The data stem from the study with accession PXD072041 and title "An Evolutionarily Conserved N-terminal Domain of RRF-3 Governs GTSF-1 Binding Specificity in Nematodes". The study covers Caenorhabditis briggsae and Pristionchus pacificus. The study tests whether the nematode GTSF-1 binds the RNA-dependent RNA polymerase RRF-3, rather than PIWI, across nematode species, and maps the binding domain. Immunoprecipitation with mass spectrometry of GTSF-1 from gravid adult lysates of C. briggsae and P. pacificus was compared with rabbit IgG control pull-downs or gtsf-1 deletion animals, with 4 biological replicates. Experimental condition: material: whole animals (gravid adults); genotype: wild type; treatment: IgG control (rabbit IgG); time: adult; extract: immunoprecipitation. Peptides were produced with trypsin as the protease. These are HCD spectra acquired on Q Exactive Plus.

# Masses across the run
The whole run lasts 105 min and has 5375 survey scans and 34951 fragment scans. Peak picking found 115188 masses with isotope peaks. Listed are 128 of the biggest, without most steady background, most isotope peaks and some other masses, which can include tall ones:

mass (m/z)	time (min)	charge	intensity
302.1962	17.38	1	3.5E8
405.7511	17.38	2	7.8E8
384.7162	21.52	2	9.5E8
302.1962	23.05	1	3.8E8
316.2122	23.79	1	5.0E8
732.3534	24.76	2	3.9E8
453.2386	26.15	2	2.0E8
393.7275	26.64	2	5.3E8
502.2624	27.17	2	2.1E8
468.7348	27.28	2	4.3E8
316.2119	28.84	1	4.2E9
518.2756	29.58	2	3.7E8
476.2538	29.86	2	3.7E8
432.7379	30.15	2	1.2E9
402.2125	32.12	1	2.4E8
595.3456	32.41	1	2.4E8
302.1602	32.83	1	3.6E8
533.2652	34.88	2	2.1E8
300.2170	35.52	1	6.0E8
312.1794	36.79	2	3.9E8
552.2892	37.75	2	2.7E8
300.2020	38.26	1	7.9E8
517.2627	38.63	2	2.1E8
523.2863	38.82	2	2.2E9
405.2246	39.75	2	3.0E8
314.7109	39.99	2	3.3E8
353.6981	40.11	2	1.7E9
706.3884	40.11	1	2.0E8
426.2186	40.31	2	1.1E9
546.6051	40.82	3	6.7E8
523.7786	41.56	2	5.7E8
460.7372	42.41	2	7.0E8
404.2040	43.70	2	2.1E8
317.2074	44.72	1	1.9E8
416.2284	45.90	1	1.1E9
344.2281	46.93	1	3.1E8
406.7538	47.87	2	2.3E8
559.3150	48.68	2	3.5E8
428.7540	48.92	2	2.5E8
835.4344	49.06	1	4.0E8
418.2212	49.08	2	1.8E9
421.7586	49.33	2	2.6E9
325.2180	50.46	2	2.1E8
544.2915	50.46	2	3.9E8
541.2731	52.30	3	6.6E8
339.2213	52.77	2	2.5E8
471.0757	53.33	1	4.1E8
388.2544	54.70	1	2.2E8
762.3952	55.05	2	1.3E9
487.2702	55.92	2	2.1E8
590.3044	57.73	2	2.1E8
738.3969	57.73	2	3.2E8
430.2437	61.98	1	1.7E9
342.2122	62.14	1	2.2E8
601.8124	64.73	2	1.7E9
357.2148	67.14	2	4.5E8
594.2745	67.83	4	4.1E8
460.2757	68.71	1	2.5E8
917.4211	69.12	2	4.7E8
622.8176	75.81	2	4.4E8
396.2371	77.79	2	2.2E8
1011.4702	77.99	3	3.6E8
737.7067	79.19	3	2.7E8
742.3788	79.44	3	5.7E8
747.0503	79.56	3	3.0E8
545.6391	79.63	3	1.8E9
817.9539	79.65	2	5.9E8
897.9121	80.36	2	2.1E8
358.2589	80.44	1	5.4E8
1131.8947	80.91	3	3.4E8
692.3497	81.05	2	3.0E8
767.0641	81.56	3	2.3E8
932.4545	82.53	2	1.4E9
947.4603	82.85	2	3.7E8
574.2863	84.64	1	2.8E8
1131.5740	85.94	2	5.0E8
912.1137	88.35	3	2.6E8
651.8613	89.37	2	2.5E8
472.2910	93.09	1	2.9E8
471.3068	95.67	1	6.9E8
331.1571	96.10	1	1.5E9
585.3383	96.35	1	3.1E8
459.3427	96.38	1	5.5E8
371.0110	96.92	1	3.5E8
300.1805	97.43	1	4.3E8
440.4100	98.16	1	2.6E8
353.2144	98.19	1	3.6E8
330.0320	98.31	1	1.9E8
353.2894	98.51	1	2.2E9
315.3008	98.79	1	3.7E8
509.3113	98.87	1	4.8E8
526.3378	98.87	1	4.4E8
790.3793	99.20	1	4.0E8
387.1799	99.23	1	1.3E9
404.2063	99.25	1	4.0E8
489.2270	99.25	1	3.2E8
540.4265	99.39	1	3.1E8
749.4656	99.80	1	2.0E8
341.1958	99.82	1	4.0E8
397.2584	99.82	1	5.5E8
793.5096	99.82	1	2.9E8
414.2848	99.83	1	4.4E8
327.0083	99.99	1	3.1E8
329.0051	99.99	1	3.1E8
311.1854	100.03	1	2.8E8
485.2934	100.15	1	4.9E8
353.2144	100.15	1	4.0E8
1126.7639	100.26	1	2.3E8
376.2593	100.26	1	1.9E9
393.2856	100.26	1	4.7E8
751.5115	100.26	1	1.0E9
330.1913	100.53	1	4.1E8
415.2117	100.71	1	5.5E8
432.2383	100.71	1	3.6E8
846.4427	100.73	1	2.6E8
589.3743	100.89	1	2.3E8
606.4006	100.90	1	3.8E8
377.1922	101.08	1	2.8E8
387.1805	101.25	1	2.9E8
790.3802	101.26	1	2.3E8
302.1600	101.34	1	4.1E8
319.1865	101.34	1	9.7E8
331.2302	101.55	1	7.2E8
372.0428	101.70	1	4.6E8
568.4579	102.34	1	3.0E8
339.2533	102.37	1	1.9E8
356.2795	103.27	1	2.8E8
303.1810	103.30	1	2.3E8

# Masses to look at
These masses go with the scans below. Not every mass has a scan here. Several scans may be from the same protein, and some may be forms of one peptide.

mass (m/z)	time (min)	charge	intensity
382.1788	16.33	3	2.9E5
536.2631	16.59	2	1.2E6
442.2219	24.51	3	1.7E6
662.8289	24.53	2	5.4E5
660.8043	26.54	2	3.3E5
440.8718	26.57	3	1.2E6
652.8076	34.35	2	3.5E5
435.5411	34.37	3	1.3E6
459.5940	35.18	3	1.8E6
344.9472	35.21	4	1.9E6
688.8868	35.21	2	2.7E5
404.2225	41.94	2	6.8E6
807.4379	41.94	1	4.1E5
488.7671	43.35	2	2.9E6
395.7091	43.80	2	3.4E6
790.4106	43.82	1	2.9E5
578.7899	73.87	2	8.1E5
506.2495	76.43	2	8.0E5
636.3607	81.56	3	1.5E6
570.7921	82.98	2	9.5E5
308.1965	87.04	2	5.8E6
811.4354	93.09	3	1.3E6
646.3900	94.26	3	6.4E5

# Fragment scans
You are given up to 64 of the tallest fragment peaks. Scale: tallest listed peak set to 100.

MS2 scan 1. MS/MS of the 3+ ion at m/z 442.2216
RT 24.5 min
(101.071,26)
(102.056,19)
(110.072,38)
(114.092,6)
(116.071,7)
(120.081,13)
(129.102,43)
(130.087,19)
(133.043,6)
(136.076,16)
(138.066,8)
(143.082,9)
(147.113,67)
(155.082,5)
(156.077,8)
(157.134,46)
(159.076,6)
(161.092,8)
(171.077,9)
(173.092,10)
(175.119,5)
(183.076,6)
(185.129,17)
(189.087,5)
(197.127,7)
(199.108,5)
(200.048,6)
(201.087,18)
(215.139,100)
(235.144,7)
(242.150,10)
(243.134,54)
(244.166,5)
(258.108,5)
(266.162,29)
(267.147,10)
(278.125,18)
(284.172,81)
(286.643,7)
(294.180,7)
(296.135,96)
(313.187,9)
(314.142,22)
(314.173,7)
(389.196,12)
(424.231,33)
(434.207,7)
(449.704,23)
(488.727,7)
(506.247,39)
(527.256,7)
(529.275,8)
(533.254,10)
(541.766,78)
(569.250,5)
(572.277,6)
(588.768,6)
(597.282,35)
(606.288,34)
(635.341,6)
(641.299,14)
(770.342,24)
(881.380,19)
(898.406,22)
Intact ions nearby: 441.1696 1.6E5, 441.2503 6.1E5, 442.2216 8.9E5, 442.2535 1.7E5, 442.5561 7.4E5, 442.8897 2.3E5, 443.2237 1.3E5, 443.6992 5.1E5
Leading candidate: LEALQENHNEK
ID confidence: almost certain
Lower-ranked matches: none
Ion assignments: 147.113 y1, 527.256 y4, 641.299 y5, 770.342 y6, 898.406 y7, 449.704 y7++, 506.247 y8++, 541.766 y9++, 606.288 y10++, 243.134 b2, 314.173 b3, 129.102 y1-H2O, 130.087 y1-NH3, 881.380 y7-NH3, 533.254 y9-NH3++, 597.282 y10-H2O++, 215.139 a2, 157.134 internal AL-CO, 173.092 internal EA-CO, 183.076 internal EA-H2O, 185.129 internal AL, 201.087 internal EA, 242.150 internal LQ, 258.108 internal QE, 313.187 internal ALQ, 101.071 immonium Q, 102.056 immonium E, 110.072 immonium H

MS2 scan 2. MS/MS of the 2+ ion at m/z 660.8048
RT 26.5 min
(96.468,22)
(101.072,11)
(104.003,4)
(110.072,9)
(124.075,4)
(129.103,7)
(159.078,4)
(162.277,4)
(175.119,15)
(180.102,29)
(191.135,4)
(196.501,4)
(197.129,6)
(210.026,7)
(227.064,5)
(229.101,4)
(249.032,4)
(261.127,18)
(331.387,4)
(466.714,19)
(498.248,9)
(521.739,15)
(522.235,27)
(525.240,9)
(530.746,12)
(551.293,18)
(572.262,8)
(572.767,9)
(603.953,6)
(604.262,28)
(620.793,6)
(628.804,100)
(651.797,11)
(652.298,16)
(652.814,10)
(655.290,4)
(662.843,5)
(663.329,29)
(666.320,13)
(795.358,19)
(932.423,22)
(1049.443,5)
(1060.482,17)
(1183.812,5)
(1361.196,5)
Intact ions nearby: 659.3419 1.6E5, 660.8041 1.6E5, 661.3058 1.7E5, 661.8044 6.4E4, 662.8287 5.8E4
Leading candidate: LM[+15.9949]QHEDYNVR
ID confidence: almost certain
Lower-ranked matches: none
Ion assignments: 175.119 y1, 551.293 y4, 666.320 y5, 795.358 y6, 932.423 y7, 466.714 y7++, 1060.482 y8, 530.746 y8++, 604.262 y9++, 261.127 b2, 655.290 b5, 521.739 y8-H2O++, 522.235 y8-NH3++, 572.262 y9-CH4SO++, 197.129 b2-CH4SO, 628.804 parent-CH4SO++, 651.797 parent-H2O++, 101.072 immonium Q, 110.072 immonium H, 572.767 y9-CH4SO++ iso1, 652.298 parent-H2O++ iso1

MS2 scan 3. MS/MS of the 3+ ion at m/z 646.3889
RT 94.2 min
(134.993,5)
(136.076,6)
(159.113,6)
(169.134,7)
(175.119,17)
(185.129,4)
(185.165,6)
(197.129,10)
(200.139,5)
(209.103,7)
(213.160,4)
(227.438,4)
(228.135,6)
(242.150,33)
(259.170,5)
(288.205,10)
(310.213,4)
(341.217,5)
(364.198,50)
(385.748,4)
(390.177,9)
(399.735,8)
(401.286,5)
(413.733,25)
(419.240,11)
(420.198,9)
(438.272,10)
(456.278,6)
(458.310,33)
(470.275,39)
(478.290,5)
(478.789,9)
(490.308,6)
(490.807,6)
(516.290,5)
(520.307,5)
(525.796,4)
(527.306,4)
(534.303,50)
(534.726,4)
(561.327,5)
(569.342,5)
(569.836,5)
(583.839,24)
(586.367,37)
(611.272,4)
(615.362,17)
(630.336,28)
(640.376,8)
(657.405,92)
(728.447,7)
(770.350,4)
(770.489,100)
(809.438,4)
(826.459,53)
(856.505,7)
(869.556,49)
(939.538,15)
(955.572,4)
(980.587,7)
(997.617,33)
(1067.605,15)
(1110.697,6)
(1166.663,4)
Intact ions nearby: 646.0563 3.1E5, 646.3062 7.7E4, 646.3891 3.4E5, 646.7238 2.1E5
Leading candidate: NPHAPLPVLQVLAQGLLR with an M+1 precursor
ID confidence: almost certain
Lower-ranked matches: none
Ion assignments: 175.119 y1, 288.205 y2, 401.286 y3, 458.310 y4, 586.367 y5, 657.405 y6, 770.489 y7, 385.748 y7++, 869.556 y8, 997.617 y9, 1110.697 y10, 420.198 b4, 630.336 b6, 364.198 b7++, 826.459 b8, 413.733 b8++, 939.538 b9, 470.275 b9++, 1067.605 b10, 534.303 b10++, 1166.663 b11, 583.839 b11++, 640.376 b12++, 569.342 y5-NH3, 980.587 y9-NH3, 809.438 b8-NH3, 525.796 b10-NH3++, 169.134 internal PV-CO, 185.129 internal LA, 185.165 internal VL-CO, 197.129 internal PV, 200.139 internal QV-CO, 209.103 internal HA, 213.160 internal VL, 228.135 internal QV, 242.150 internal LQ, 310.213 internal LPV, 341.217 internal VLQ, 419.240 internal HAPL, 438.272 internal PVLQ, 516.290 internal PHAPL

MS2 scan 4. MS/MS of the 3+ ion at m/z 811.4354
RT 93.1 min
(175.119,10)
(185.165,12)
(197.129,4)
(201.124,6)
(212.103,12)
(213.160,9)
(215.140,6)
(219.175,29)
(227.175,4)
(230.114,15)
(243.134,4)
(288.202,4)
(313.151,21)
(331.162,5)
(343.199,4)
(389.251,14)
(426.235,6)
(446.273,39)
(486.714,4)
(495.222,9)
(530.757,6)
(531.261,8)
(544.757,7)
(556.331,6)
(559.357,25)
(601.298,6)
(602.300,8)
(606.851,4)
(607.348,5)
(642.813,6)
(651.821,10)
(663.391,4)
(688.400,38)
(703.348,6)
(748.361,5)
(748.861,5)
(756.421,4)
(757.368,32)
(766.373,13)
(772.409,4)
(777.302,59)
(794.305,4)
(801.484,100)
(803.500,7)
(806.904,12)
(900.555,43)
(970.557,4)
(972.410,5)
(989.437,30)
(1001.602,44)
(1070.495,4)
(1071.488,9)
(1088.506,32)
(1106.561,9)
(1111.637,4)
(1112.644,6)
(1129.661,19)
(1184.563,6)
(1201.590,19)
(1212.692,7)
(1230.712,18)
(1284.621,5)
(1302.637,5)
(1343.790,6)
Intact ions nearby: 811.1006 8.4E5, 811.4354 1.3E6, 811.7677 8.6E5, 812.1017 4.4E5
Leading candidate: VLGNM[+15.9949]ATGNDVLTQTVIELGTLR with an M+1 precursor
ID confidence: almost certain
Lower-ranked matches: none
Ion assignments: 175.119 y1, 288.202 y2, 389.251 y3, 446.273 y4, 559.357 y5, 688.400 y6, 801.484 y7, 900.555 y8, 1001.602 y9, 1129.661 y10, 1230.712 y11, 1343.790 y12, 213.160 b2, 531.261 b5, 602.300 b6, 703.348 b7, 989.437 b10, 1088.506 b11, 1201.590 b12, 1302.637 b13, 556.331 y10-H2O++, 1212.692 y11-H2O, 606.851 y11-H2O++, 607.348 y11-NH3++, 663.391 y12-H2O++, 972.410 b10-NH3, 1070.495 b11-H2O, 1071.488 b11-NH3, 1184.563 b12-NH3, 1284.621 b13-H2O, 185.165 a2, 197.129 internal LT-H2O, 201.124 internal TV, 212.103 internal TQ-H2O, 215.140 internal LT, 230.114 internal TQ, 243.134 internal IE, 313.151 internal TQT-H2O, 331.162 internal TQT, 343.199 internal LTQ

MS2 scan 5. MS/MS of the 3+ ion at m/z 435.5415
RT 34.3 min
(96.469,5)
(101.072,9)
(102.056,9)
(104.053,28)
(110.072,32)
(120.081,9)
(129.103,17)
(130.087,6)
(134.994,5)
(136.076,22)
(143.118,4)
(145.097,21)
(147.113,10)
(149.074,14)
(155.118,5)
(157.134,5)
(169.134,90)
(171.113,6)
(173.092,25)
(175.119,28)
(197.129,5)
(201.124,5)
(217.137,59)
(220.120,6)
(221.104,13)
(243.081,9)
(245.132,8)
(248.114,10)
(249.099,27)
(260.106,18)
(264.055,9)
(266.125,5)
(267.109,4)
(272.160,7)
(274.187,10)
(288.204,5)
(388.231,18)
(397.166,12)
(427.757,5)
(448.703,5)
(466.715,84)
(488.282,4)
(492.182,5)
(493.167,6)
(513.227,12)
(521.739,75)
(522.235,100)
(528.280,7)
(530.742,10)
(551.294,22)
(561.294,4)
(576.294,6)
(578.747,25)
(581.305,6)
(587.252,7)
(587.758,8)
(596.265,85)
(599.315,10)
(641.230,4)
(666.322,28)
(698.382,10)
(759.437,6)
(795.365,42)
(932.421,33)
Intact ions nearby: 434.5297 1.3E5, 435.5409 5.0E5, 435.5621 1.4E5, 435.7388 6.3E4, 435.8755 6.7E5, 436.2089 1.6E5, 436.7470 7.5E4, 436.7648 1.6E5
Against scan 2, this peptide measures about 15.99 Da lighter. Recurring here: that scan's y1, y4, y5, y6, y7, y7++ and y8++. Moved by the same mass, divided by the ion's charge: scan 2's b2 to 245.132, y9++ to 596.265.
Leading candidate: LMQHEDYNVR
ID confidence: almost certain
Lower-ranked matches: none
Ion assignments: 175.119 y1, 274.187 y2, 388.231 y3, 551.294 y4, 666.322 y5, 795.365 y6, 932.421 y7, 466.715 y7++, 530.742 y8++, 596.265 y9++, 245.132 b2, 521.739 y8-H2O++, 522.235 y8-NH3++, 217.137 a2, 249.099 internal HE-H2O, 260.106 internal MQ, 266.125 internal QH, 267.109 internal HE, 397.166 internal MQH, 101.072 immonium Q, 102.056 immonium E, 104.053 immonium M, 110.072 immonium H, 136.076 immonium Y

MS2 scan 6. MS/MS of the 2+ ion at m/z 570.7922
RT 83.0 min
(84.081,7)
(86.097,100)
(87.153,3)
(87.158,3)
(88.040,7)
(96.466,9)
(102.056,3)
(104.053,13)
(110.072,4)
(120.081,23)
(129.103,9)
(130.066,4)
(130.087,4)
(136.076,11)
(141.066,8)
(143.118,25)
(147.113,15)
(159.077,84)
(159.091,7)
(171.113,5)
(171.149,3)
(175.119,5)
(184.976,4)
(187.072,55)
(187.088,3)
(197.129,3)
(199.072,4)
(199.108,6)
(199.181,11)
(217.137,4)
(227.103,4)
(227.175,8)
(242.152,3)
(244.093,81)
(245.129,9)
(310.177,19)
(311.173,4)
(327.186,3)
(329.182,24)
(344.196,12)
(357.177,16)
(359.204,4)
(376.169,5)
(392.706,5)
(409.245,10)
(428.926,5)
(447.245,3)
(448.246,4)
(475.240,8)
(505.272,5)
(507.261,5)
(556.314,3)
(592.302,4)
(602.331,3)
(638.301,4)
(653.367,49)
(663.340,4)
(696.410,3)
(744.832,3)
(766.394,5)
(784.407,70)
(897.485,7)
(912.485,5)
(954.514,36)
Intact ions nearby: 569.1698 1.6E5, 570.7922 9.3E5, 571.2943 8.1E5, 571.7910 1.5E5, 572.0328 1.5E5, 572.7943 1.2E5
Leading candidate: DAGIMPFVYK
ID confidence: almost certain
Lower-ranked matches: none
Ion assignments: 147.113 y1, 310.177 y2, 409.245 y3, 556.314 y4, 653.367 y5, 327.186 y5++, 784.407 y6, 392.706 y6++, 897.485 y7, 954.514 y8, 187.072 b2, 244.093 b3, 357.177 b4, 129.103 y1-H2O, 130.087 y1-NH3, 88.040 a1, 159.077 a2, 329.182 a4, 143.118 internal GI-CO, 171.113 internal GI, 242.152 internal AGI, 245.129 internal PF, 344.196 internal PFV, 376.169 internal MPF, 475.240 internal MPFV, 507.261 internal PFVY, 84.081 immonium K-NH3, 86.097 immonium L/I, 104.053 immonium M, 120.081 immonium F, 136.076 immonium Y

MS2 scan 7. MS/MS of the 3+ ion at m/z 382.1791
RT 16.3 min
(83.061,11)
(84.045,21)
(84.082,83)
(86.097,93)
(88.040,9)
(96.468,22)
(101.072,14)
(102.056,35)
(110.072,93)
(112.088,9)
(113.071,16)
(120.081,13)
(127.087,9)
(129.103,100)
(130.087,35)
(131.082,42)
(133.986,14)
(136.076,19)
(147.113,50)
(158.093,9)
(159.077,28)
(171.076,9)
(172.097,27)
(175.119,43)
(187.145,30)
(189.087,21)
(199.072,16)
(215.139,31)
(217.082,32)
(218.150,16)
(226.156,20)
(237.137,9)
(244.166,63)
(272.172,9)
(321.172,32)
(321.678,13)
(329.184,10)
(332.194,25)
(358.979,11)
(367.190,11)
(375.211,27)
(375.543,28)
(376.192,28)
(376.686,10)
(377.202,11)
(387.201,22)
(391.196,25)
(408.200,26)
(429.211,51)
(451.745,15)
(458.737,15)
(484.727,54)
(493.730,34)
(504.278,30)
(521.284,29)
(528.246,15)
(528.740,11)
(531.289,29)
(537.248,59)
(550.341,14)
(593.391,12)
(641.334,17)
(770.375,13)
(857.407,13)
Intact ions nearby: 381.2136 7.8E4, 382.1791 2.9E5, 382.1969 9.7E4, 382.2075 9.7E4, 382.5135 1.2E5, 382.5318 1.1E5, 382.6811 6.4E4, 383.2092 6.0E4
Leading candidate: ASESEHLSER
ID confidence: almost certain
Lower-ranked matches: none
Ion assignments: 175.119 y1, 391.196 y3, 504.278 y4, 641.334 y5, 321.172 y5++, 770.375 y6, 857.407 y7, 429.211 y7++, 493.730 y8++, 537.248 y9++, 159.077 b2, 158.093 y1-NH3, 376.686 y6-H2O++, 484.727 y8-H2O++, 528.246 y9-H2O++, 528.740 y9-NH3++, 131.082 a2, 84.045 immonium E-H2O, 86.097 immonium L/I, 102.056 immonium E, 110.072 immonium H, 112.088 immonium R-NH3

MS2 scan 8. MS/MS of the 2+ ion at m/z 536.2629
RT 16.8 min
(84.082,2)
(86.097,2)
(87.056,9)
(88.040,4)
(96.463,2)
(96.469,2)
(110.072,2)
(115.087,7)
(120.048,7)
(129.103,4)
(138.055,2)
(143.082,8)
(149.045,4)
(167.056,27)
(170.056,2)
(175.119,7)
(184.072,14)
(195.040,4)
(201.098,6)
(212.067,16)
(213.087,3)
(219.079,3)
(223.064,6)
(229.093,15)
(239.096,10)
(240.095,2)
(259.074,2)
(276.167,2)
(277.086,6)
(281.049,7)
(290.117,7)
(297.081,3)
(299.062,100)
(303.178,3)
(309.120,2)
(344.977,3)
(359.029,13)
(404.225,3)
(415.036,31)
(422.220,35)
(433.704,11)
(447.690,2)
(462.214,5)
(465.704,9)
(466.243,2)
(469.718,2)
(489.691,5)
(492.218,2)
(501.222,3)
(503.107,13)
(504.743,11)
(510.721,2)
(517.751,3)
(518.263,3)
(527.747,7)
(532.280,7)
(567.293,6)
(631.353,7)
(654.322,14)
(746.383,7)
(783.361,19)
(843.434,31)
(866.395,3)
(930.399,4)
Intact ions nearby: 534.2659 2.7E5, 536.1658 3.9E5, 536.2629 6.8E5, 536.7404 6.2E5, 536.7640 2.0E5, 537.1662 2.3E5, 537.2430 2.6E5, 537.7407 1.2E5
Leading candidate: NNPDVQQTR
ID confidence: almost certain
Lower-ranked matches: none
Ion assignments: 175.119 y1, 276.167 y2, 404.225 y3, 532.280 y4, 631.353 y5, 746.383 y6, 843.434 y7, 422.220 y7++, 229.093 b2, 212.067 b2-NH3, 309.120 b3-NH3, 87.056 a1, 201.098 a2, 527.747 parent-NH3++, 88.040 immonium D
Further peaks fit a co-eluting peptide: AAM[+15.9949]ESTYQR [z=2] - 143.082 b2, 290.117 b3, 303.178 y2, 466.243 y3, 567.293 y4, 654.322 y5, 783.361 y6, 930.399 y7

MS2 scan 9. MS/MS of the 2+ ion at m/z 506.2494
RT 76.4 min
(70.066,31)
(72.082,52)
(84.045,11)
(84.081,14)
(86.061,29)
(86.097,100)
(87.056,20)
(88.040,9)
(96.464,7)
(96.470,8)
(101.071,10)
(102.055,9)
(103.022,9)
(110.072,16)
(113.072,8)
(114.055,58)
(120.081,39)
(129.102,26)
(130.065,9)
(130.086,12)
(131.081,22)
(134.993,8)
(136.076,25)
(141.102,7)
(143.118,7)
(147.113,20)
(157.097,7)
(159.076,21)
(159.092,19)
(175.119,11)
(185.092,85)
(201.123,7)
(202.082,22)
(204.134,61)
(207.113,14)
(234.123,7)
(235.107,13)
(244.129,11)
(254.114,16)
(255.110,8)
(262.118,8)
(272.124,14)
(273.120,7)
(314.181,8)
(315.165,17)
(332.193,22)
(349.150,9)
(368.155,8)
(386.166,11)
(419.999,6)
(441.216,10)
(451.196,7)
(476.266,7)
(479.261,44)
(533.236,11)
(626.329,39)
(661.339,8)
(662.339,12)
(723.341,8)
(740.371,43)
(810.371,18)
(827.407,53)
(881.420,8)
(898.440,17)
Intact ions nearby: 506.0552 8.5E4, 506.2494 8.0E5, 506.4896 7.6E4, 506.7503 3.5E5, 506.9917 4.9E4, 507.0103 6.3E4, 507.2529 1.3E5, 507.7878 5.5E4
Leading candidate: [+42.0106]-AASNFFQGK
ID confidence: almost certain
Lower-ranked matches: none
Ion assignments: 147.113 y1, 204.134 y2, 332.193 y3, 479.261 y4, 626.329 y5, 740.371 y6, 827.407 y7, 898.440 y8, 114.055 b1, 185.092 b2, 272.124 b3, 386.166 b4, 533.236 b5, 129.102 y1-H2O, 130.086 y1-NH3, 314.181 y3-H2O, 315.165 y3-NH3, 723.341 y6-NH3, 810.371 y7-NH3, 881.420 y8-NH3, 441.216 y8-NH3++, 254.114 b3-H2O, 368.155 b4-H2O, 86.061 a1, 157.097 a2, 244.129 a3, 131.081 internal AS-CO, 159.076 internal AS, 202.082 internal SN, 234.123 internal NF-CO, 255.110 internal ASN-H2O, 262.118 internal NF, 273.120 internal ASN, 349.150 internal SNF, 84.045 immonium Q-NH3, 84.081 immonium K-NH3, 87.056 immonium N, 101.071 immonium Q, 120.081 immonium F

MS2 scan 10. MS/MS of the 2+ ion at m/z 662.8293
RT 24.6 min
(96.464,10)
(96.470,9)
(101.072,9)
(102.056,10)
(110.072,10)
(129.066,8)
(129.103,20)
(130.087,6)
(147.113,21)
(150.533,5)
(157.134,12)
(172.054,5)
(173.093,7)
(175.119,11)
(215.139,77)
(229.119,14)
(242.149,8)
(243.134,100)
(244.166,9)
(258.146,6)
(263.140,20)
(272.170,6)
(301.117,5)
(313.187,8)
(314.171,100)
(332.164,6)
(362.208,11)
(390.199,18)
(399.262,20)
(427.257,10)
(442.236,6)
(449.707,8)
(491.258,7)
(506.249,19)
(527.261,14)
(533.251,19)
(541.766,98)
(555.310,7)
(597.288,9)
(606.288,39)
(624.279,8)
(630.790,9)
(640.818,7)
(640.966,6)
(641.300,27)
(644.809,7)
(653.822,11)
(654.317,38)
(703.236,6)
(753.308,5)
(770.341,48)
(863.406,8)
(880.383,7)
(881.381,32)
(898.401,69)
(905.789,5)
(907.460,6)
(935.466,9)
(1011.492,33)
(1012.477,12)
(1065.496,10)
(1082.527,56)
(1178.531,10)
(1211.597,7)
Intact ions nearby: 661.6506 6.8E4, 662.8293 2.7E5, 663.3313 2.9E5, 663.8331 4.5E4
Same neutral mass as scan 1, in a different charge state and at about the same time. Recurring here: scan 1's y4, y5, y6, y7, y7++, y8++, y9++ and y10++.
Leading candidate: LEALQENHNEK
ID confidence: almost certain
Lower-ranked matches: none
Ion assignments: 147.113 y1, 390.199 y3, 527.261 y4, 641.300 y5, 770.341 y6, 898.401 y7, 449.707 y7++, 1011.492 y8, 506.249 y8++, 1082.527 y9, 541.766 y9++, 606.288 y10++, 243.134 b2, 314.171 b3, 427.257 b4, 555.310 b5, 935.466 b8, 1178.531 b10, 129.103 y1-H2O, 130.087 y1-NH3, 258.146 y2-H2O, 624.279 y5-NH3, 753.308 y6-NH3, 880.383 y7-H2O, 881.381 y7-NH3, 1065.496 y9-NH3, 533.251 y9-NH3++, 597.288 y10-H2O++, 215.139 a2, 399.262 a4, 907.460 a8, 653.822 parent-H2O++, 654.317 parent-NH3++, 242.149 internal LQ, 313.187 internal ALQ, 101.072 immonium Q, 102.056 immonium E, 110.072 immonium H

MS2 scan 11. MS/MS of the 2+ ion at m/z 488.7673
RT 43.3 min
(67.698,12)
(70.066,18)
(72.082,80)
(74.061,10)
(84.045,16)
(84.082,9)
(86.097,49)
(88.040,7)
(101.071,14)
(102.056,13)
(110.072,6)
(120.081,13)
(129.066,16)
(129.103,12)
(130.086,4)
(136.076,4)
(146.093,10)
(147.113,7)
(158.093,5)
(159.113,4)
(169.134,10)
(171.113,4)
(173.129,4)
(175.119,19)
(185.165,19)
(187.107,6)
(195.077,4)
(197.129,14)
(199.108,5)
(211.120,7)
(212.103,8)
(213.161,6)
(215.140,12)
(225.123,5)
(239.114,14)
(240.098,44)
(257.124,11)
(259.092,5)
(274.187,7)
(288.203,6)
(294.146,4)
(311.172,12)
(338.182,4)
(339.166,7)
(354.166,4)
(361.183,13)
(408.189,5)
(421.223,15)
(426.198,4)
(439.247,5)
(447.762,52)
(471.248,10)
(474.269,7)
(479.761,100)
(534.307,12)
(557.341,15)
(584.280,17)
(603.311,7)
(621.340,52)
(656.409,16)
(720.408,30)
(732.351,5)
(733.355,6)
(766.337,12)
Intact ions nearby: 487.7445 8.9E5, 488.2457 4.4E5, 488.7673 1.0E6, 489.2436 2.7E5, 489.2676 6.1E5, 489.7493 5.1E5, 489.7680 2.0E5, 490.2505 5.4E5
Leading candidate: QQVSLM[+15.9949]VR
ID confidence: highly likely
Lower-ranked matches: none
Ion assignments: 175.119 y1, 274.187 y2, 421.223 y3, 534.307 y4, 621.340 y5, 311.172 y5++, 720.408 y6, 257.124 b2, 158.093 y1-NH3, 557.341 y5-CH4SO, 656.409 y6-CH4SO, 239.114 b2-H2O, 240.098 b2-NH3, 338.182 b3-H2O, 339.166 b3-NH3, 426.198 b4-NH3, 101.071 a1, 479.761 parent-H2O++, 159.113 internal VS-CO, 187.107 internal VS, 72.082 immonium V, 84.045 immonium Q-NH3, 86.097 immonium L/I

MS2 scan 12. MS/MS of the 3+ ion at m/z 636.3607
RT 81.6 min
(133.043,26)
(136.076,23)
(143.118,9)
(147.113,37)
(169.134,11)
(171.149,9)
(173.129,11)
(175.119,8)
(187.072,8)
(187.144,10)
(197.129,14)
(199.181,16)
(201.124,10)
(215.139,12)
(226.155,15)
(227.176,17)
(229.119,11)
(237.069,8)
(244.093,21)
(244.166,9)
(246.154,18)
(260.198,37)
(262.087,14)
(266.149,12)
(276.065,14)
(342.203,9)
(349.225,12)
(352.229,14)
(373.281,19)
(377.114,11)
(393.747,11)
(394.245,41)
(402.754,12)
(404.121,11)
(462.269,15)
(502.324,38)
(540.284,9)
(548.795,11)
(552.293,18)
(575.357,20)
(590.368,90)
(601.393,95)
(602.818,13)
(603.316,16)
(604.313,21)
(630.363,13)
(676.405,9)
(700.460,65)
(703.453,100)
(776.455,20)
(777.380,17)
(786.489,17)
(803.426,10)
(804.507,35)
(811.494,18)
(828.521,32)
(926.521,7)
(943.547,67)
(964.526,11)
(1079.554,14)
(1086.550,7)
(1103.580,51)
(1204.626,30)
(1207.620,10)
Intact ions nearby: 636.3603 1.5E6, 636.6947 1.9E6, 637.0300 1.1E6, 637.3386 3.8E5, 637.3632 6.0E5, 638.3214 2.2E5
Leading candidate: KPPAPVLTC[+57.0215]DQVVEILK
ID confidence: almost certain
Lower-ranked matches: none
Ion assignments: 147.113 y1, 260.198 y2, 373.281 y3, 187.144 y3++, 502.324 y4, 601.393 y5, 700.460 y6, 828.521 y7, 943.547 y8, 1103.580 y9, 552.293 y9++, 1204.626 y10, 602.818 y10++, 226.155 b2, 394.245 b4, 246.154 b5++, 590.368 b6, 703.453 b7, 352.229 b7++, 804.507 b8, 402.754 b8++, 964.526 b9, 1079.554 b10, 540.284 b10++, 1207.620 b11, 604.313 b11++, 811.494 y7-NH3, 926.521 y8-NH3, 1086.550 y9-NH3, 786.489 b8-H2O, 393.747 b8-H2O++, 630.363 parent-H2O+++, 169.134 internal PV-CO, 197.129 internal PV, 199.181 internal IL-CO, 201.124 internal VE-CO, 215.139 internal LT, 227.176 internal IL, 229.119 internal VE, 244.093 internal DQ, 262.087 internal TC[+57.0215], 266.149 internal PPA, 276.065 internal C[+57.0215]D, 342.203 internal VEI, 377.114 internal TC[+57.0215]D, 404.121 internal C[+57.0215]DQ, 462.269 internal PPAPV, 575.357 internal PPAPVL, 133.043 immonium C(cam), 603.316 y10++ iso1

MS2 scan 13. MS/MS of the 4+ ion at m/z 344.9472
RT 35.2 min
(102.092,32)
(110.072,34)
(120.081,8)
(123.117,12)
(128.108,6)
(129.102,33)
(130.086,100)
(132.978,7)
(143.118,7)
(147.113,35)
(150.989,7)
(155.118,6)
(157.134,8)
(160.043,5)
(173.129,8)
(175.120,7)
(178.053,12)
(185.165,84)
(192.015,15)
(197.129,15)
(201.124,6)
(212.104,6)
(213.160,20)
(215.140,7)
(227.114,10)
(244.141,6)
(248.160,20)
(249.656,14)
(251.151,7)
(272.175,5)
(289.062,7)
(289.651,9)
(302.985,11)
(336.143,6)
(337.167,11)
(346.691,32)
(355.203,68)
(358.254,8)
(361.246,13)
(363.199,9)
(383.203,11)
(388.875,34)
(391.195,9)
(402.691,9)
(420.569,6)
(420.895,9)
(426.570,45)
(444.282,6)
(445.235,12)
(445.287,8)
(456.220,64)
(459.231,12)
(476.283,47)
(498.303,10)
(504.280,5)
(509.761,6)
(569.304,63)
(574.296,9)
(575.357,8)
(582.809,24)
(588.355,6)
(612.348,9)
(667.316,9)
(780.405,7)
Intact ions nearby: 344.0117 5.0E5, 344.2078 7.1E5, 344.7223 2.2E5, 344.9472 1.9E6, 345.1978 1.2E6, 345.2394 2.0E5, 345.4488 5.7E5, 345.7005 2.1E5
Leading candidate: VLSRPDPNHLTK
ID confidence: almost certain
Lower-ranked matches: none
Ion assignments: 147.113 y1, 248.160 y2, 361.246 y3, 498.303 y4, 249.656 y4++, 612.348 y5, 355.203 y6++, 582.809 y10++, 388.875 y10+++, 426.570 y11+++, 213.160 b2, 129.102 y1-H2O, 130.086 y1-NH3, 346.691 y6-NH3++, 574.296 y10-NH3++, 185.165 a2, 173.129 internal LS-CO, 197.129 internal LT-H2O, 201.124 internal LS, 212.104 internal PN, 215.140 internal LT, 244.141 internal SR, 251.151 internal HL, 456.220 internal SRPD, 110.072 immonium H

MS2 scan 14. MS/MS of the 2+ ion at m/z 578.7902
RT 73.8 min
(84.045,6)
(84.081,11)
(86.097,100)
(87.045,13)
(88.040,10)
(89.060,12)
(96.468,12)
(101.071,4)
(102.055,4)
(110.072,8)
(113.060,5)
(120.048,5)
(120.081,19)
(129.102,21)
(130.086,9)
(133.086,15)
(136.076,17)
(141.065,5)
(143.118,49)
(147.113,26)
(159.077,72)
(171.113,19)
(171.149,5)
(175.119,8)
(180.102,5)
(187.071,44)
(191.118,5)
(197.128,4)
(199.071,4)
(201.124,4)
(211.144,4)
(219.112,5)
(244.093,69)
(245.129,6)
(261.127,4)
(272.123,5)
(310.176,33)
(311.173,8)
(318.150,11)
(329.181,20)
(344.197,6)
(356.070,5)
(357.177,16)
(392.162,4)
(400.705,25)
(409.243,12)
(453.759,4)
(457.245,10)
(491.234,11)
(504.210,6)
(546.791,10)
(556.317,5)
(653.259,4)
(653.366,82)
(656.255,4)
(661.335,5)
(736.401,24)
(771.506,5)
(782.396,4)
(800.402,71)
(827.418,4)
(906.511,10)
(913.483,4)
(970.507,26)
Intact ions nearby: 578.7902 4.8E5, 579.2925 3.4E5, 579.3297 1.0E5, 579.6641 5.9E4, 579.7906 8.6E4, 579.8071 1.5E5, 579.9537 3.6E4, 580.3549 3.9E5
Relative to scan 6, this peptide measures about 16.00 Da heavier. Recurring here: that scan's b2, b3, b4, y1, y2, y3, y4 and y5. Moved by the same mass, divided by the ion's charge: scan 6's y6 to 800.402, y6++ to 400.705, y7 to 913.483, y8 to 970.507.
Leading candidate: DAGIM[+15.9949]PFVYK
ID confidence: almost certain
Lower-ranked matches: none
Ion assignments: 147.113 y1, 310.176 y2, 409.243 y3, 556.317 y4, 653.366 y5, 800.402 y6, 400.705 y6++, 913.483 y7, 457.245 y7++, 970.507 y8, 187.071 b2, 244.093 b3, 357.177 b4, 504.210 b5, 129.102 y1-H2O, 130.086 y1-NH3, 736.401 y6-CH4SO, 906.511 y8-CH4SO, 88.040 a1, 159.077 a2, 329.181 a4, 546.791 parent-CH4SO++, 143.118 internal GI-CO, 171.113 internal GI, 245.129 internal PF, 261.127 internal IM[+15.9949], 318.150 internal GIM[+15.9949], 344.197 internal PFV, 392.162 internal M[+15.9949]PF, 491.234 internal M[+15.9949]PFV, 84.081 immonium K-NH3, 86.097 immonium L/I, 120.081 immonium F, 136.076 immonium Y

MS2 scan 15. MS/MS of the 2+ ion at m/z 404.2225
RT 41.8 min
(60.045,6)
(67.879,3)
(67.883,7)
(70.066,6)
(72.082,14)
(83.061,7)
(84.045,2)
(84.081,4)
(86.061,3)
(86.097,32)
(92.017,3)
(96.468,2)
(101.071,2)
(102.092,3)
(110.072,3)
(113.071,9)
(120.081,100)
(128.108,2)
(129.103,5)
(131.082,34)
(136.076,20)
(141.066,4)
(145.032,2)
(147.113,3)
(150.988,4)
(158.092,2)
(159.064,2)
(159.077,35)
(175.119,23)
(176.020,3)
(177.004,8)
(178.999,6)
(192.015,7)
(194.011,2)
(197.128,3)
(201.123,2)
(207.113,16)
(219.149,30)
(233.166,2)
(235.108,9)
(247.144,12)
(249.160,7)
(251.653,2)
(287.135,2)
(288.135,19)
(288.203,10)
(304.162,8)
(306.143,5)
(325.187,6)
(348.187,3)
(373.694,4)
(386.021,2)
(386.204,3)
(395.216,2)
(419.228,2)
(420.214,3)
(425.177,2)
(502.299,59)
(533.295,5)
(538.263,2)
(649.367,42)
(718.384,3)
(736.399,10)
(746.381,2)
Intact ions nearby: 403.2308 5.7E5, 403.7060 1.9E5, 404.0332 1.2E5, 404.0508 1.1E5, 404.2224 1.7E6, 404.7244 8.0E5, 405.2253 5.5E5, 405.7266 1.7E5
Leading candidate: ASFVVER
ID confidence: highly likely
Lower-ranked matches: none
Ion assignments: 175.119 y1, 304.162 y2, 502.299 y4, 251.653 y4++, 649.367 y5, 325.187 y5++, 736.399 y6, 159.077 b2, 306.143 b3, 158.092 y1-NH3, 287.135 y2-NH3, 386.204 y3-NH3, 718.384 y6-H2O, 141.066 b2-H2O, 288.135 b3-H2O, 131.082 a2, 395.216 parent-H2O++, 207.113 internal SF-CO, 219.149 internal FV-CO, 235.108 internal SF, 247.144 internal FV, 60.045 immonium S, 72.082 immonium V, 84.045 immonium E-H2O, 120.081 immonium F

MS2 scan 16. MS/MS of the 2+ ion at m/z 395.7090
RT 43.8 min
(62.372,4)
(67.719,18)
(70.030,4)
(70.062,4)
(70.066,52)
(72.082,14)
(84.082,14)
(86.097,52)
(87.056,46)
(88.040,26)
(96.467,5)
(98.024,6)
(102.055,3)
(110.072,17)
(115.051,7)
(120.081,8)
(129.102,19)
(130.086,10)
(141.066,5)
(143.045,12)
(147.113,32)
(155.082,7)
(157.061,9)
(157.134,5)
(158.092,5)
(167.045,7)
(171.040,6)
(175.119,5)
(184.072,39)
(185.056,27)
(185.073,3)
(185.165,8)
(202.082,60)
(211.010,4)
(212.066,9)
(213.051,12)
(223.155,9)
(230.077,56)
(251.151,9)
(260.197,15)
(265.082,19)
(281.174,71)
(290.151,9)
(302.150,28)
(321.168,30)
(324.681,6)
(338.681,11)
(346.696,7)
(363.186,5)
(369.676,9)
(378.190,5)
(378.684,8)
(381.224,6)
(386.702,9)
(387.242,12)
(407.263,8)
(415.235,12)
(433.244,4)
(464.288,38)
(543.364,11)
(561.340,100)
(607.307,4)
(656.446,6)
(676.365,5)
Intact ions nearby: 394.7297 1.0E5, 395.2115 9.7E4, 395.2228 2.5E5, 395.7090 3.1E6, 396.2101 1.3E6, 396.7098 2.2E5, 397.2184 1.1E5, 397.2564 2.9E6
Leading candidate: NDPGFLK
ID confidence: almost certain
Lower-ranked matches: none
Ion assignments: 147.113 y1, 260.197 y2, 407.263 y3, 464.288 y4, 561.340 y5, 281.174 y5++, 676.365 y6, 230.077 b2, 129.102 y1-H2O, 130.086 y1-NH3, 212.066 b2-H2O, 213.051 b2-NH3, 87.056 a1, 202.082 a2, 386.702 parent-H2O++, 155.082 internal PG, 302.150 internal PGF, 415.235 internal PGFL, 70.066 immonium P, 84.082 immonium K-NH3, 86.097 immonium L/I, 88.040 immonium D, 120.081 immonium F

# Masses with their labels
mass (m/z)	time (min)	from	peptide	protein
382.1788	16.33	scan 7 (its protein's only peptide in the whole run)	ASESEHLSER	RING-type E3 ubiquitin transferase (A0A8R1YKR8) (rests on one peptide)
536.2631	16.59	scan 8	NNPDVQQTR	Importin subunit alpha (A0A2A6BMB6)
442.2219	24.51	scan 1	LEALQENHNEK	Importin subunit alpha (A0A2A6BMB6)
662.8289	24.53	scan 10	LEALQENHNEK	Importin subunit alpha (A0A2A6BMB6)
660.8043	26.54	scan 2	LM[+15.9949]QHEDYNVR	Importin subunit alpha (A0A2A6BMB6)
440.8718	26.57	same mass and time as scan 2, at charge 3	LM[+15.9949]QHEDYNVR	Importin subunit alpha (A0A2A6BMB6)
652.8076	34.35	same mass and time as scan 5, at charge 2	LMQHEDYNVR	Importin subunit alpha (A0A2A6BMB6)
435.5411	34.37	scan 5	LMQHEDYNVR	Importin subunit alpha (A0A2A6BMB6)
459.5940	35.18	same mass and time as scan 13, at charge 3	VLSRPDPNHLTK	Prohibitin (A0A2A6B8L4)
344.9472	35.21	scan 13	VLSRPDPNHLTK	Prohibitin (A0A2A6B8L4)
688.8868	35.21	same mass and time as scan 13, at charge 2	VLSRPDPNHLTK	Prohibitin (A0A2A6B8L4)
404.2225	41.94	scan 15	ASFVVER	Prohibitin (A0A2A6B8L4)
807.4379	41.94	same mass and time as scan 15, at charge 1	ASFVVER	Prohibitin (A0A2A6B8L4)
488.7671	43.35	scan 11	QQVSLM[+15.9949]VR	Prohibitin (A0A2A6B8L4)
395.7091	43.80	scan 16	NDPGFLK	Prohibitin (A0A2A6B8L4)
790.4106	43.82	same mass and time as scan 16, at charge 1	NDPGFLK	Prohibitin (A0A2A6B8L4)
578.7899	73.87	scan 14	DAGIM[+15.9949]PFVYK	Importin subunit alpha (A0A2A6BMB6)
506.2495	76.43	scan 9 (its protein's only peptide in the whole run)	[+42.0106]-AASNFFQGK	Dehydrogenase (A0A2A6D0C7) (rests on one peptide)
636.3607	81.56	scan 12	KPPAPVLTC[+57.0215]DQVVEILK	Importin subunit alpha (A0A2A6BMB6)
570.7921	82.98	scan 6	DAGIMPFVYK	Importin subunit alpha (A0A2A6BMB6)
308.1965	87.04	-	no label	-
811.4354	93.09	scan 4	VLGNM[+15.9949]ATGNDVLTQTVIELGTLR with an M+1 precursor	Importin subunit alpha (A0A2A6BMB6)
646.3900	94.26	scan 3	NPHAPLPVLQVLAQGLLR with an M+1 precursor	Importin subunit alpha (A0A2A6BMB6)

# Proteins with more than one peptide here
- Scans 1, 2, 3, 4, 5, 6, 8, 10, 12 and 14: 7 peptides of Importin subunit alpha (WBGene00274263, A0A2A6BMB6, Pristionchus pacificus). These scans cover residues 103-128, 272-299, 322-331, 346-368 and 531-541 of its 573 residues.
- Scans 11, 13, 15 and 16: 4 peptides of Prohibitin (WBGene00110874, A0A2A6B8L4, Pristionchus pacificus). These scans cover residues 107-118, 157-164, 209-215 and 251-257 of its 301 residues.